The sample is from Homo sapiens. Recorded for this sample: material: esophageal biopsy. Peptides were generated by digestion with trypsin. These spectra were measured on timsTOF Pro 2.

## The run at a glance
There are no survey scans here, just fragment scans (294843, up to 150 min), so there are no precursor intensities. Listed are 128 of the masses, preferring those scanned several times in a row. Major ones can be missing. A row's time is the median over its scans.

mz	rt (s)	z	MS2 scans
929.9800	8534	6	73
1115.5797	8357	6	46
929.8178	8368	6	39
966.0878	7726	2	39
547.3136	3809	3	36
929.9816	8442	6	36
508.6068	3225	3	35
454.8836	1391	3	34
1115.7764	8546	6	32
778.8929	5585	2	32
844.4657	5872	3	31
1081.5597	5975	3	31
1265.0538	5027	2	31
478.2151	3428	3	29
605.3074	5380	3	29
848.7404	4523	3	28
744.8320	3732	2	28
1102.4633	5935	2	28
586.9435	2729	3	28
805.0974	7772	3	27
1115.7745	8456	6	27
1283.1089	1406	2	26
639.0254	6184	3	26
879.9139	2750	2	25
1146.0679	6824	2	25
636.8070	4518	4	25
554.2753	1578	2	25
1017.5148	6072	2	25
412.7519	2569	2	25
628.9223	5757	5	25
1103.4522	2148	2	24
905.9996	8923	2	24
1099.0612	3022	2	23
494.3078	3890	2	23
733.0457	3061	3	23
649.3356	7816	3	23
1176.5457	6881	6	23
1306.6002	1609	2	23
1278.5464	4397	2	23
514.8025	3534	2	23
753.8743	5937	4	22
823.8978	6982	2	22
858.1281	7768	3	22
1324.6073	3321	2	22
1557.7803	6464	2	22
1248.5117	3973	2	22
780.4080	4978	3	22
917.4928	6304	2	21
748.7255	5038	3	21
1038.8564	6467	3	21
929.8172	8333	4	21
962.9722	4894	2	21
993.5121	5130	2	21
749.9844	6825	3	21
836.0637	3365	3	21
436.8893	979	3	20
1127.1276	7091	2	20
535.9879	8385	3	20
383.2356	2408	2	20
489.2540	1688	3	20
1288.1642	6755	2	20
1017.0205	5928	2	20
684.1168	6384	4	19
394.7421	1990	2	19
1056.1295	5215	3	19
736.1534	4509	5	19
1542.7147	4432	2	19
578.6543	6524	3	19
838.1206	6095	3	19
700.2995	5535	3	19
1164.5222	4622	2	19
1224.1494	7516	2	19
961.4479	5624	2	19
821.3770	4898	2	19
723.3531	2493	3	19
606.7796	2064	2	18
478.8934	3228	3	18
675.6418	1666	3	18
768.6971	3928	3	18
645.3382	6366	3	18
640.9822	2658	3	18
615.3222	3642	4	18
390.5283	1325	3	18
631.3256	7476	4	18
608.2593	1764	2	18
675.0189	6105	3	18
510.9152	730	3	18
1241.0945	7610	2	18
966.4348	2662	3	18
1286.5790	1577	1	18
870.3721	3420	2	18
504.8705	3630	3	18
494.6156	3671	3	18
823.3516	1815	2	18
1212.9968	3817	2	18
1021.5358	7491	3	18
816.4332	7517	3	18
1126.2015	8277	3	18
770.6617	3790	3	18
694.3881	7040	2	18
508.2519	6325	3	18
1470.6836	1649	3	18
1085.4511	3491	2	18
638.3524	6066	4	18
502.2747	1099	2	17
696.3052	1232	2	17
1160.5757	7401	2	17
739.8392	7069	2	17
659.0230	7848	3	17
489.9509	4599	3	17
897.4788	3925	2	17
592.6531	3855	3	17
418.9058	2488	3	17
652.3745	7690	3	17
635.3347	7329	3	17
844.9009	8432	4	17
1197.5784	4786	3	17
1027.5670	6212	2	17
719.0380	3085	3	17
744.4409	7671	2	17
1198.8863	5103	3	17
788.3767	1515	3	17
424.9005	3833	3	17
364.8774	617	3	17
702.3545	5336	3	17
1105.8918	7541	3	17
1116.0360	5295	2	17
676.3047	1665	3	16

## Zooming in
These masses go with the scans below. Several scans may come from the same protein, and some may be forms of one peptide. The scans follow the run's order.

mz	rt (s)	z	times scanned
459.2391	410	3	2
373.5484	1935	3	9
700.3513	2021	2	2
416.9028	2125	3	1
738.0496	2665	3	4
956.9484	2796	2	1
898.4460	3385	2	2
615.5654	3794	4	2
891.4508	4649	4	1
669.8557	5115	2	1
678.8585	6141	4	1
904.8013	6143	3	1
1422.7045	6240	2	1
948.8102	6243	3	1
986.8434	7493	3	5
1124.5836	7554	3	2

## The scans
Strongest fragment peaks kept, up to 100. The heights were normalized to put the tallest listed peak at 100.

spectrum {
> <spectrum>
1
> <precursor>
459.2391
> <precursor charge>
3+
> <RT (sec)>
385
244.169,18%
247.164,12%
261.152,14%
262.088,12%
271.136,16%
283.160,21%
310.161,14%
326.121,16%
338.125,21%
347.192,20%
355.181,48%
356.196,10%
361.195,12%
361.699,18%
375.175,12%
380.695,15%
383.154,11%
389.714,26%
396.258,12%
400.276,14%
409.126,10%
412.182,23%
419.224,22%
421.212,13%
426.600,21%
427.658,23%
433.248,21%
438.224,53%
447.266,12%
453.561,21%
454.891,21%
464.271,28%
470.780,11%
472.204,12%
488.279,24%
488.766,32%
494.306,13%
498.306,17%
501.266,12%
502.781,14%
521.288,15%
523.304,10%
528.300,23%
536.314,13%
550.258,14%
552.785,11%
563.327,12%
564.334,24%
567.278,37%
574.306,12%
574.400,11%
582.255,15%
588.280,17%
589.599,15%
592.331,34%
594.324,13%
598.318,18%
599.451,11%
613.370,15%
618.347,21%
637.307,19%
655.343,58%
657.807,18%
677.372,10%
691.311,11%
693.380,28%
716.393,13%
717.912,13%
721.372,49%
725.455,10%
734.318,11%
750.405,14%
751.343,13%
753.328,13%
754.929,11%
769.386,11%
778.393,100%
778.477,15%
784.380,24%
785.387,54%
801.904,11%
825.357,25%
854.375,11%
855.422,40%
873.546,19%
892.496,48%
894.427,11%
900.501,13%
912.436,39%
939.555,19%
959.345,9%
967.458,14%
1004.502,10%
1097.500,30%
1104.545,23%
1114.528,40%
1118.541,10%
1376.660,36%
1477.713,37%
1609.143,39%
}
Ions assigned: 244.169 y(2); 501.266 y(4); 598.318 y(5); 655.343 y(6); 784.380 y(7); 855.422 y(8); 912.436 y(9); 464.271 b(4); 521.288 b(5); 261.152 b(5)++; 592.331 b(6); 721.372 b(7); 361.195 b(7)++; 778.393 b(8); 438.224 b(9)++; 894.427 y(9)-H2O; 380.695 b(8)-H2O++; 1114.528 b(11)-H2O; 564.334 a(6); 693.380 a(7); 453.561 parent-NH3+++; 412.182 int EGPQ
Best match: LRGHGAEGPQEPK (99%)

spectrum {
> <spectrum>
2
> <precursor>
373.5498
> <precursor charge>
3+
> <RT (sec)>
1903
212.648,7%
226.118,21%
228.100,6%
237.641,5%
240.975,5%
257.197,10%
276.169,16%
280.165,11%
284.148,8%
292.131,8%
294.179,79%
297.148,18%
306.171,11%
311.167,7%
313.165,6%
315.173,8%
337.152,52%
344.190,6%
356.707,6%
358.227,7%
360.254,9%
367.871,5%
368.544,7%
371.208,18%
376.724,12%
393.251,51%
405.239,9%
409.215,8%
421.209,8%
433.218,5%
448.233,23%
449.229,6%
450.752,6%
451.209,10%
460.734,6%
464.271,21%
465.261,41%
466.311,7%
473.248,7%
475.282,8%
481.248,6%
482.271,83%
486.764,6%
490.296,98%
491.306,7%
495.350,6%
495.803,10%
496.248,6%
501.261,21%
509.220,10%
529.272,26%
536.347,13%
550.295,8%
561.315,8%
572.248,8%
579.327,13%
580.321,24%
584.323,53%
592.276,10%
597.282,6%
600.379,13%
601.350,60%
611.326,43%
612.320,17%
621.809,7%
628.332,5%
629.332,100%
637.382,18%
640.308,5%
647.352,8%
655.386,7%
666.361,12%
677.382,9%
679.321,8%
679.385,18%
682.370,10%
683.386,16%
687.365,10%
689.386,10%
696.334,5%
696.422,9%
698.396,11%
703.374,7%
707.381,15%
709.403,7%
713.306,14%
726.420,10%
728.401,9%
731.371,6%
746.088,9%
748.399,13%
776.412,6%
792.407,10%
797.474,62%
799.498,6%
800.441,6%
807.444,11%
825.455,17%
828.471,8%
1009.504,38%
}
Ions assigned: nothing assigned
Best match: unassigned

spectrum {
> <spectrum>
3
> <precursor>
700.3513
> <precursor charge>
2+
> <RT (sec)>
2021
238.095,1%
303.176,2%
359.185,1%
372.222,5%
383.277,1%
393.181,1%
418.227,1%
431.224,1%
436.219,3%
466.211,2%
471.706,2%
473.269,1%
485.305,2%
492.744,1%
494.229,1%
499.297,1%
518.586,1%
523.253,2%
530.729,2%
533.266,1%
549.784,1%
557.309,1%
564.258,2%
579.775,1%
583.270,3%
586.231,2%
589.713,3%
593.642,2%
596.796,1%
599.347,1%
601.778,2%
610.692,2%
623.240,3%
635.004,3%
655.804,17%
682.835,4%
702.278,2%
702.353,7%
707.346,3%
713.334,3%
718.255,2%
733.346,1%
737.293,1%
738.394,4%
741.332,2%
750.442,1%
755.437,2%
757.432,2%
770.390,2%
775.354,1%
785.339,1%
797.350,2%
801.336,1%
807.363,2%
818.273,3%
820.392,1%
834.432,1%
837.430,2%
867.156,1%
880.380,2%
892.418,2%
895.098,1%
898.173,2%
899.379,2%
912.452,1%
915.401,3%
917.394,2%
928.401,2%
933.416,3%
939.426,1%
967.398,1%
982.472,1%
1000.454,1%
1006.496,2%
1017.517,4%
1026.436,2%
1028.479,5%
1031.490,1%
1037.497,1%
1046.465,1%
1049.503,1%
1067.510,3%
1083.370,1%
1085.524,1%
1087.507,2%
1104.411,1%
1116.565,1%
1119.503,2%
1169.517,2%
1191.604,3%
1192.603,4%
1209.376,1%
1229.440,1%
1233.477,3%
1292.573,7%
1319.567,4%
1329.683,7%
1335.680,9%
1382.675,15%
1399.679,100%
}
Ions assigned: 372.222 y(3); 485.305 y(4); 599.347 y(5); 755.437 y(7); 1191.604 y(11); 702.278 b(7); 915.401 b(9); 1028.479 b(10)
Best match: AHSSM(+31.99)VGVNLPQK (40%)

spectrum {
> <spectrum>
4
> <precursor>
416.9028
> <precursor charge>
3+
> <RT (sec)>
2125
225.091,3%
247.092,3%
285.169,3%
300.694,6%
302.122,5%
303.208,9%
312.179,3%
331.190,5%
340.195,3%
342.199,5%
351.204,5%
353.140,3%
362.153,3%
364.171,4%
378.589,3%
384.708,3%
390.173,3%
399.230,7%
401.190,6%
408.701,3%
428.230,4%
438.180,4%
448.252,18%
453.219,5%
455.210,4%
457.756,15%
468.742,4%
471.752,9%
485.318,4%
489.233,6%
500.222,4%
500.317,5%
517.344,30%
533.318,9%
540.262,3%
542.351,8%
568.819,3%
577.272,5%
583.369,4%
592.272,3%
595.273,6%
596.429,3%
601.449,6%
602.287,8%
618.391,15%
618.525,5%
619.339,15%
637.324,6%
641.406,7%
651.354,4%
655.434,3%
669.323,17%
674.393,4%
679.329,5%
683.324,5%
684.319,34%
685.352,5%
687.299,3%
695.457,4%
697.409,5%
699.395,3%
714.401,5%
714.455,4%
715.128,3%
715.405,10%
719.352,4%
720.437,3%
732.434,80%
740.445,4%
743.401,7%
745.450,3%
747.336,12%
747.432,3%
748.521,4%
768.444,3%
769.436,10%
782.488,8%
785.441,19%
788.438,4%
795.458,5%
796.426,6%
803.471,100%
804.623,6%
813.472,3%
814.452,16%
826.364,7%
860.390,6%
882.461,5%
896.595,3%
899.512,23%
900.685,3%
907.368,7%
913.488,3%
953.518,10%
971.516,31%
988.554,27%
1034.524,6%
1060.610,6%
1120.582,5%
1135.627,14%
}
Ions assigned: 517.344 y(4); 618.391 y(5); 732.434 y(6); 803.471 y(7); 988.554 y(9); 1135.627 y(10); 500.317 y(4)-NH3; 300.694 y(5)-H2O++; 715.405 y(6)-NH3; 457.756 y(8)-NH3++; 971.516 y(9)-NH3; 428.230 b(4)-H2O
Best match: IFGQANTTLKR (99%)

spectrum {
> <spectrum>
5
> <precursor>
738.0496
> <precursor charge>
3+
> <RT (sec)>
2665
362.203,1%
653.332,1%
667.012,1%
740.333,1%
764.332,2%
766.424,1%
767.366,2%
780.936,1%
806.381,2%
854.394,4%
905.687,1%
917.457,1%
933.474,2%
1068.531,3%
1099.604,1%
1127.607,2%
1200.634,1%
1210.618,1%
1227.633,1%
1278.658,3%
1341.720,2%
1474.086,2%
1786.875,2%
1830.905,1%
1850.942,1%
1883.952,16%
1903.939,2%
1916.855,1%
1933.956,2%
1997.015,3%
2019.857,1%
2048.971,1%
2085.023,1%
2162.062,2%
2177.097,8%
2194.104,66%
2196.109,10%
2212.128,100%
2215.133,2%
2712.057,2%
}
Ions assigned: 362.203 y(3); 653.332 y(5); 767.366 y(6); 854.394 y(7); 1068.531 y(9); 1278.658 y(11); 1786.875 y(15); 1883.952 y(16); 1997.015 y(17); 806.381 b(7); 1850.942 b(16); 933.474 y(16)-H2O++; 917.457 b(8)-NH3; 1227.633 b(11)-H2O; 1341.720 b(12)-NH3; 1933.956 b(17)-H2O; 2048.971 b(18)-NH3; 2212.128 parent
Best match: QSLPHENKPLTLSNYQTNK (99%)

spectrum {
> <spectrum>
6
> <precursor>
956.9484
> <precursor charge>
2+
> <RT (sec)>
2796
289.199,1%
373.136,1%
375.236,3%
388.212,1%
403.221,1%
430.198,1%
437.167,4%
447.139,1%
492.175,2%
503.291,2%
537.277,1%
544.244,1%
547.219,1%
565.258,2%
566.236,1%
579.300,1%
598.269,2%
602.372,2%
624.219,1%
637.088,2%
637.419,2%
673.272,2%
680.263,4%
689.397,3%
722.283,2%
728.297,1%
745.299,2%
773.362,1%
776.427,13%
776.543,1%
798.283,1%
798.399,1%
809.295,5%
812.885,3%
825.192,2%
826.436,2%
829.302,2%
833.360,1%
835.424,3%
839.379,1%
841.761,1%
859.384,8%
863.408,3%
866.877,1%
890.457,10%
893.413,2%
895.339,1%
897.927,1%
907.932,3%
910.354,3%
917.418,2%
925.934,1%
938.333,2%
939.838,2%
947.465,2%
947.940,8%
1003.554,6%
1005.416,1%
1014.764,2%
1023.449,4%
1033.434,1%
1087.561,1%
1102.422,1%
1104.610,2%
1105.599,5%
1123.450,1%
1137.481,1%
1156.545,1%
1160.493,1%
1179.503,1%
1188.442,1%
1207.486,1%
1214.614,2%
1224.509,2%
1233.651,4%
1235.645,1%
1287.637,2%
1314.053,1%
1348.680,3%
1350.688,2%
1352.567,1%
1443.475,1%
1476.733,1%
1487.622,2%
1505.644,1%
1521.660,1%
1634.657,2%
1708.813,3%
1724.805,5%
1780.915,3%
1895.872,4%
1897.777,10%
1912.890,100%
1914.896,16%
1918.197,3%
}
Ions assigned: 375.236 y(3); 503.291 y(4); 602.372 y(5); 689.397 y(6); 776.427 y(7); 890.457 y(8); 1003.554 y(9); 1104.610 y(10); 1233.651 y(11); 1348.680 y(12); 1476.733 y(13); 1724.805 y(15); 437.167 b(4); 680.263 b(6); 809.295 b(7); 910.354 b(8); 1023.449 b(9); 1137.481 b(10); 1224.509 b(11); 1087.561 y(10)-NH3; 897.927 y(16)-NH3++; 547.219 b(5)-H2O; 745.299 b(7)-CH4SO; 1005.416 b(9)-H2O; 1207.486 b(11)-NH3; 1521.660 b(14)-NH3; 947.940 parent-H2O++; 1912.890 parent; 373.136 int QDE; 492.175 int TM(+15.99)QD
Best match: TSTM(+15.99)QDETLNSSVQSIR (99%)

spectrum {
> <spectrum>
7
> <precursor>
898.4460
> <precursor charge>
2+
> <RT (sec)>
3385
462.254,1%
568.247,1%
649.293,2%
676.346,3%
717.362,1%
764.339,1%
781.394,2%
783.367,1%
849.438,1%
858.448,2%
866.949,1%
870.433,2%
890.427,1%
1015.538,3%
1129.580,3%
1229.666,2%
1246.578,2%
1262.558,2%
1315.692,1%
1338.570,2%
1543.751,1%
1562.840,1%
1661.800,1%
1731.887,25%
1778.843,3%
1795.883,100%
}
Ions assigned: 462.254 y(4); 676.346 y(6); 1015.538 y(9); 1129.580 y(10); 1315.692 y(12); 568.247 b(5); 649.293 b(6)-H2O; 1795.883 parent
Best match: GLM(+15.99)YSVNPNKVDDLSK (90%)

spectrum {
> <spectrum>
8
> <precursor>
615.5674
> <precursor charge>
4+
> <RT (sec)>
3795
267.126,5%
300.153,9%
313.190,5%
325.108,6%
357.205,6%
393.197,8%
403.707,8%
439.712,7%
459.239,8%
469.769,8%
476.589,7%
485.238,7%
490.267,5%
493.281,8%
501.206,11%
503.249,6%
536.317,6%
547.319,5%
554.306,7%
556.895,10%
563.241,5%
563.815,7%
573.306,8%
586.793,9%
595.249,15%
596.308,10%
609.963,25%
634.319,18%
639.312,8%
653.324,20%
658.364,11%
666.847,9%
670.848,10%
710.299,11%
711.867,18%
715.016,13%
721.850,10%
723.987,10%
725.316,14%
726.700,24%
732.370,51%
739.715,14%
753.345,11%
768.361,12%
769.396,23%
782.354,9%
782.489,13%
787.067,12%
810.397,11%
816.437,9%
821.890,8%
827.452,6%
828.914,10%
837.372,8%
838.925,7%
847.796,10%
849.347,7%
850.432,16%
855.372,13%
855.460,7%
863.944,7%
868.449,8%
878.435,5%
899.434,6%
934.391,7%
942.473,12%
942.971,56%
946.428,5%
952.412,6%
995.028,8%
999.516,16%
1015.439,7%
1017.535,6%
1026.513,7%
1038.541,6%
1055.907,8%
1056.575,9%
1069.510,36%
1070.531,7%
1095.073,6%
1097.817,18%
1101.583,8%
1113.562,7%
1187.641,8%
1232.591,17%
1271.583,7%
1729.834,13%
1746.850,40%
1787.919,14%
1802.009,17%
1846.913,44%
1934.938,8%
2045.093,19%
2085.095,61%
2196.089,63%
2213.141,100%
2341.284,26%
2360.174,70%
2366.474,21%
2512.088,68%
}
Ions assigned: 490.267 y(4); 653.324 y(5); 768.361 y(6); 855.372 y(7); 1069.510 y(9); 1787.919 y(15); 942.971 y(16)++; 999.516 y(17)++; 2085.095 y(18); 2213.141 y(19); 2360.174 y(20); 837.372 y(7)-H2O; 2196.089 y(19)-NH3
Best match: VFQSLPHENKPLTLSN(+0.98)YQTNK (98%)

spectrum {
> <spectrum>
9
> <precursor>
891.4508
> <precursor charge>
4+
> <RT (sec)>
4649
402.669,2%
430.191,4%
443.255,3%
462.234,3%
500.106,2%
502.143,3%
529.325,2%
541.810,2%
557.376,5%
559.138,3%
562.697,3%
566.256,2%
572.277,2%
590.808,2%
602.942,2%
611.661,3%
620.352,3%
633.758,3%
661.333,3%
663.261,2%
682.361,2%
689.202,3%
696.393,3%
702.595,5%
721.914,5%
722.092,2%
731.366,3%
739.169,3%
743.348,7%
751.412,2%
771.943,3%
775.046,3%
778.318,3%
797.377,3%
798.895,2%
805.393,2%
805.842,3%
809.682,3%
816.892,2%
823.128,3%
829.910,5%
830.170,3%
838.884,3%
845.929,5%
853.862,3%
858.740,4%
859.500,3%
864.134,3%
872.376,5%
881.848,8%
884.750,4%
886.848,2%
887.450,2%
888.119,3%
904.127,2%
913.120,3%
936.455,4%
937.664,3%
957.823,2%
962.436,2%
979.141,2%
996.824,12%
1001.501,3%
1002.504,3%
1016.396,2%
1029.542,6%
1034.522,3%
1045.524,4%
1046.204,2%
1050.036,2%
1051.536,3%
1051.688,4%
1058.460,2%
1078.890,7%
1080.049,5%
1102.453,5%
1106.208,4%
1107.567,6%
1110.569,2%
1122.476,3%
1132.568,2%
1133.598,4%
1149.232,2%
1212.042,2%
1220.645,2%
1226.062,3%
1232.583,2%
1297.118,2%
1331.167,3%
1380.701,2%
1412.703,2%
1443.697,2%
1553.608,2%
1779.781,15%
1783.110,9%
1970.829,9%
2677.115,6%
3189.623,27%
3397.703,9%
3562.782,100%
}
Ions assigned: 430.191 y(3); 936.455 y(15)++; 996.824 y(25)+++; 1034.522 y(26)+++; 1106.208 y(28)+++; 462.234 b(4); 590.808 b(10)++; 1220.645 b(21)++; 1078.890 b(28)+++; 3397.703 b(29); 3562.782 parent
Best match: VFQSLPHENKPLTLSNYQTNKAKHDELTYF (90%)

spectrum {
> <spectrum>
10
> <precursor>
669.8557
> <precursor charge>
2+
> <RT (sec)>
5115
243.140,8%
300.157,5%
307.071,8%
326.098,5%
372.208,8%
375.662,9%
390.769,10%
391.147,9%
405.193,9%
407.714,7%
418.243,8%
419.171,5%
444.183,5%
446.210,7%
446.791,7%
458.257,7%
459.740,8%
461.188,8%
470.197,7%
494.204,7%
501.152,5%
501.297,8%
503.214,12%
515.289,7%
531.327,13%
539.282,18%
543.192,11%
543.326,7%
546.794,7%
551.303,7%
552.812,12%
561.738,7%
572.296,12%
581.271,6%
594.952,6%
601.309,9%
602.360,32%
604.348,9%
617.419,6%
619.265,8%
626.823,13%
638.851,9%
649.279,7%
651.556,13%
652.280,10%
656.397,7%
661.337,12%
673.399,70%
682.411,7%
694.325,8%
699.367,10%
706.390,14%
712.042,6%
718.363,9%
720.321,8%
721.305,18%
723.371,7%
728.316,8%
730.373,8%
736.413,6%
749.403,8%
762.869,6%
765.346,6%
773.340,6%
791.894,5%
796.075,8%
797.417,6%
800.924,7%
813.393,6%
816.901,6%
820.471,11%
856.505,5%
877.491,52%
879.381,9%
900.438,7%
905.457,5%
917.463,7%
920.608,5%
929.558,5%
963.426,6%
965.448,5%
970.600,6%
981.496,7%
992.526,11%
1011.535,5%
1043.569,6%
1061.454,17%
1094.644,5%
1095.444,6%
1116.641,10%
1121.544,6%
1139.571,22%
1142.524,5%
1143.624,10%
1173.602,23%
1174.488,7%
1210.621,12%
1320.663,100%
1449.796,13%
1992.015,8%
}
Ions assigned: 418.243 y(4); 531.327 y(5); 602.360 y(6); 673.399 y(7); 820.471 y(8); 877.491 y(9); 992.526 y(10); 1139.571 y(11); 1210.621 y(12); 444.183 b(4)-H2O; 661.337 parent-NH3++
Best match: QAFDGFAALGVSR (90%)

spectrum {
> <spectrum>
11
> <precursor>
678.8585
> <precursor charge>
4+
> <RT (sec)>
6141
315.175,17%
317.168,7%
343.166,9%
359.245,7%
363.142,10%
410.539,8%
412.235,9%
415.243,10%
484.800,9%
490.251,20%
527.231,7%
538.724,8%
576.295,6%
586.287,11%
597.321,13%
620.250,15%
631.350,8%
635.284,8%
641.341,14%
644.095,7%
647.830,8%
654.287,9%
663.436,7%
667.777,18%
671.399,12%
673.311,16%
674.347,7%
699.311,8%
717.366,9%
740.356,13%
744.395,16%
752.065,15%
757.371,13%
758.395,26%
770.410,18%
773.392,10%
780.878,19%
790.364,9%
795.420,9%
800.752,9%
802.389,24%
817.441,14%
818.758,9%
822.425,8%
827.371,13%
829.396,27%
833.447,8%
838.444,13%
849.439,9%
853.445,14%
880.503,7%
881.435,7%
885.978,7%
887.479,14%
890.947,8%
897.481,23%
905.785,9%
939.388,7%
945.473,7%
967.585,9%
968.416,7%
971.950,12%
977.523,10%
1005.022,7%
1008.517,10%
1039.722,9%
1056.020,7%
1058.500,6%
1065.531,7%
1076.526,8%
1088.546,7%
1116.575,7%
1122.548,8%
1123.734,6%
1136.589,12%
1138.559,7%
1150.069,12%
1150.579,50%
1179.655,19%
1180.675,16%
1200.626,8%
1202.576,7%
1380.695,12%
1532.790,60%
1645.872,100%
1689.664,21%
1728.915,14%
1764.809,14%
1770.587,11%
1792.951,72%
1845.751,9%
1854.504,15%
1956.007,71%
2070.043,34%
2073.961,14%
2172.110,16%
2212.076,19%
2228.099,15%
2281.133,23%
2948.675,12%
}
Ions assigned: nothing assigned
Best match: unidentified

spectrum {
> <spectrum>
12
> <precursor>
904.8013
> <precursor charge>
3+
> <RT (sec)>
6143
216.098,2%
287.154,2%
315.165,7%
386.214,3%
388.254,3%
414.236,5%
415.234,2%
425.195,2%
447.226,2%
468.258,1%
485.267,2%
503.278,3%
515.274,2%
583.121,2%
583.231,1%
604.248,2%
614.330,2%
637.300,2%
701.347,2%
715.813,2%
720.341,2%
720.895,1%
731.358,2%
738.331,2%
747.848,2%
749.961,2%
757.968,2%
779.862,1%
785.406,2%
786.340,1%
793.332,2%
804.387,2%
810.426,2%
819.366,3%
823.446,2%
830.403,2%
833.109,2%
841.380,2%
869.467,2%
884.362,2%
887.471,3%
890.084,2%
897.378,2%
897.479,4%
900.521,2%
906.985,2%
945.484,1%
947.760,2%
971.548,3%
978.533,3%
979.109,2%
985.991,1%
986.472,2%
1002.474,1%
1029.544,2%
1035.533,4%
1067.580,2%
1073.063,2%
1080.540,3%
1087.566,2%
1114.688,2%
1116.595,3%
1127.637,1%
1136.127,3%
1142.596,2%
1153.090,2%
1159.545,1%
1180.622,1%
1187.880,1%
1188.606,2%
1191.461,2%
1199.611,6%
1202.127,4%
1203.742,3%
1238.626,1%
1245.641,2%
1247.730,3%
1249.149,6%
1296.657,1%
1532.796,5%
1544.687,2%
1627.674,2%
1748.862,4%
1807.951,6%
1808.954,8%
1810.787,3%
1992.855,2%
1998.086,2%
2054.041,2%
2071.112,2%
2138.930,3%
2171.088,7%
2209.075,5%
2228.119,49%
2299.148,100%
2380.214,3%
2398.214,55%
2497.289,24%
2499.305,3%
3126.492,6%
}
Ions assigned: 1532.796 y(13); 823.446 y(14)++; 1035.533 y(17)++; 2171.088 y(18); 2228.119 y(19); 2299.148 y(20); 2398.214 y(21); 1199.611 y(21)++; 2497.289 y(22); 1249.149 y(22)++; 216.098 b(2); 315.165 b(3); 414.236 b(4); 485.267 b(5); 1180.622 b(11); 2380.214 y(21)-H2O
Best match: SQVVAGTNYFIKVHVGDED(-18.01)FVHLR (15%) or SQVVAGTNYFIKVHVGD(-18.01)EDFVHLR (15%) or SQVVAGTNYFIKVHVGDE(-18.01)DFVHLR (10%)

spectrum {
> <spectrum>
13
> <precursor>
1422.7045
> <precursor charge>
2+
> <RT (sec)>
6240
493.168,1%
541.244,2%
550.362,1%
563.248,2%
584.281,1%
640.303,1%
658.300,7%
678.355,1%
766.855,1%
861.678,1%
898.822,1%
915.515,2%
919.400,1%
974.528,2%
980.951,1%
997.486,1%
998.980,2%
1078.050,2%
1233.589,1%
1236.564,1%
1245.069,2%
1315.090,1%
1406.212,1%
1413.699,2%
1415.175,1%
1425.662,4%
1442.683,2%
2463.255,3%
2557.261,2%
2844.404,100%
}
Ions assigned: 974.528 y(9); 658.300 b(7); 997.486 b(10); 640.303 b(7)-H2O; 1413.699 parent-H2O++; 2844.404 parent
Best match: EVGGSEVPEIATGTAETEILGTQEIASR (60%)

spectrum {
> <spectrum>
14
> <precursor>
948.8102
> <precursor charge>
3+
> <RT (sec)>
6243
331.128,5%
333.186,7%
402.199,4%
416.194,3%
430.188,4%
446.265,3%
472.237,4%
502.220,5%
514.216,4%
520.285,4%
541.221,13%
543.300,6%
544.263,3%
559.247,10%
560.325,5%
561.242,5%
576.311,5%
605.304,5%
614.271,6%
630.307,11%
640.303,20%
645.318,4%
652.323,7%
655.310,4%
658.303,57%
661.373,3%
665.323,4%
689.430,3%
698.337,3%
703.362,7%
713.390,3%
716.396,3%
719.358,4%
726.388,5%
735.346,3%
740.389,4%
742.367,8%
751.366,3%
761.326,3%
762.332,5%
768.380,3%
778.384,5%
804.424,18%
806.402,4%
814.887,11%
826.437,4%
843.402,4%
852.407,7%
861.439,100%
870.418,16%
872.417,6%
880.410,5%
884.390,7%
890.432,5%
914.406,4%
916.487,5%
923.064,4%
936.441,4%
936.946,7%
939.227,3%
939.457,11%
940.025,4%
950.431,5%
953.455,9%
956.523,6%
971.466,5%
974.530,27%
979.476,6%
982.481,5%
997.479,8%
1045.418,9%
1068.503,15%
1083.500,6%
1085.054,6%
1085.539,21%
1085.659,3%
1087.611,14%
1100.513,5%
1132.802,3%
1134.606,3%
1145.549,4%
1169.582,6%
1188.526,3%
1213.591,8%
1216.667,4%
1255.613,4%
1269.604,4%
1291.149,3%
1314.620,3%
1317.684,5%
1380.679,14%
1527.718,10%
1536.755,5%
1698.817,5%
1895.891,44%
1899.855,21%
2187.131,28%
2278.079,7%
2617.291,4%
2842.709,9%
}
Ions assigned: 333.186 y(3); 446.265 y(4); 703.362 y(6); 804.424 y(7); 861.439 y(8); 974.530 y(9); 1087.611 y(10); 1216.667 y(11); 1317.684 y(12); 2187.131 y(21); 430.188 b(5); 559.247 b(6); 658.303 b(7); 884.390 b(9); 997.479 b(10); 1068.503 b(11); 1169.582 b(12); 1527.718 b(16); 956.523 y(9)-H2O; 1085.054 y(21)-H2O++; 1085.539 y(21)-NH3++; 1134.606 y(22)-H2O++; 541.221 b(6)-H2O; 640.303 b(7)-H2O; 979.476 b(10)-H2O; 1380.679 b(15)-H2O; 402.199 a(5); 630.307 a(7); 472.237 int TQEI
Best match: EVGGSEVPEIATGTAETEILGTQEIASR (99%)

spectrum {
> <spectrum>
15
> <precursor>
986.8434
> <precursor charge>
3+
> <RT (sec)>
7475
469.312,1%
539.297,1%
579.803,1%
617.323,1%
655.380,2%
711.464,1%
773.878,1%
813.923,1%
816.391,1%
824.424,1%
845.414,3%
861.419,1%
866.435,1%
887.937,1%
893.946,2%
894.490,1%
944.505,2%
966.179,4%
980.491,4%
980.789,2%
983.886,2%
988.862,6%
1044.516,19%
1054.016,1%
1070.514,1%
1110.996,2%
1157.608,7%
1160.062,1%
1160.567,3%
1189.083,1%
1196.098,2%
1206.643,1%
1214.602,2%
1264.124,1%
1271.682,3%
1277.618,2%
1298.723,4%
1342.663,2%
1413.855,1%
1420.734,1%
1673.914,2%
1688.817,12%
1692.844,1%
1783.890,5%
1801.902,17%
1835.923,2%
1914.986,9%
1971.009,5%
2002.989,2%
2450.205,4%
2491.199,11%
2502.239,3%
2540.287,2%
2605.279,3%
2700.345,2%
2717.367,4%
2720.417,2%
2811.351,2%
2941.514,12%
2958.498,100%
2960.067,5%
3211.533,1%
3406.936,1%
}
Ions assigned: 655.380 y(5); 1044.516 y(10); 1157.608 y(11); 1189.083 y(21)++; 2491.199 y(22); 2717.367 y(24); 1688.817 b(14); 1801.902 b(15); 1914.986 b(16); 2540.287 y(23)-CH4SO; 2700.345 y(24)-NH3; 1070.514 b(9)-NH3; 1783.890 b(15)-H2O; 2958.498 parent
Best match: IQLINNM(+31.99)LDKVNEMIIGGGM(+15.99)AFTFLK (35%)

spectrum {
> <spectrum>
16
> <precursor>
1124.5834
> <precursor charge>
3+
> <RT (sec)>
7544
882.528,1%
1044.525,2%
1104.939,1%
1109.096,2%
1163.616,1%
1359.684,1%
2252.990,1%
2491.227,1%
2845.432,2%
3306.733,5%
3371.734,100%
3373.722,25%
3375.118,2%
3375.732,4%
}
Ions assigned: 1044.525 y(10); 2491.227 y(22); 2845.432 y(25); 3371.734 parent
Best match: VADKIQLINNMLDKVNEM(+31.99)IIGGGM(+15.99)AFTFLK (20%) or VADKIQLINNM(+31.99)LDKVNEMIIGGGM(+15.99)AFTFLK (15%)

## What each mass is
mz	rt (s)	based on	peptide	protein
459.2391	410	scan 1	LRGHGAEGPQEPK	EHBP1L1
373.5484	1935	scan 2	unknown	-
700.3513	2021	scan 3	AHSSM(+31.99)VGVNLPQK (only a guess)	PGK1, if the peptide is right
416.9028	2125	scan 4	IFGQANTTLKR	ACSL1
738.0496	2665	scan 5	QSLPHENKPLTLSNYQTNK	CSTB
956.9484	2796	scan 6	TSTM(+15.99)QDETLNSSVQSIR	ELF1
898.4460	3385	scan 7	GLM(+15.99)YSVNPNKVDDLSK	GKN1
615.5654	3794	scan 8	VFQSLPHENKPLTLSN(+0.98)YQTNK	CSTB
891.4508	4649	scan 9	VFQSLPHENKPLTLSNYQTNKAKHDELTYF	CSTB
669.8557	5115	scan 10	QAFDGFAALGVSR	EHBP1L1
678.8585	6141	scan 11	unknown	-
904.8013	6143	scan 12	SQVVAGTNYFIKVHVGDED(-18.01)FVHLR (only a guess)	CSTB, if the peptide is right
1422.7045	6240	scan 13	EVGGSEVPEIATGTAETEILGTQEIASR (uncertain)	EHBP1L1, if the peptide is right
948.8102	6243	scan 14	EVGGSEVPEIATGTAETEILGTQEIASR	EHBP1L1
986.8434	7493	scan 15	IQLINNM(+31.99)LDKVNEMIIGGGM(+15.99)AFTFLK (only a guess)	PGK1, if the peptide is right
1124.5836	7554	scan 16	VADKIQLINNMLDKVNEM(+31.99)IIGGGM(+15.99)AFTFLK (only a guess)	PGK1, if the peptide is right

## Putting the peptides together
- Scans 1, 10 and 14: 3 peptides of EH domain-binding protein 1-like protein 1 (EHBP1L1, Q8N3D4). These scans cover residues 800-827, 1100-1112 and 1182-1194 of its 1523 residues. Scan 13 may belong here too.
- Scans 5, 8 and 9: 3 peptides of Cystatin-B (CSTB, P04080). These scans cover residues 69-98 of its 98 residues. Scan 12 may belong here too.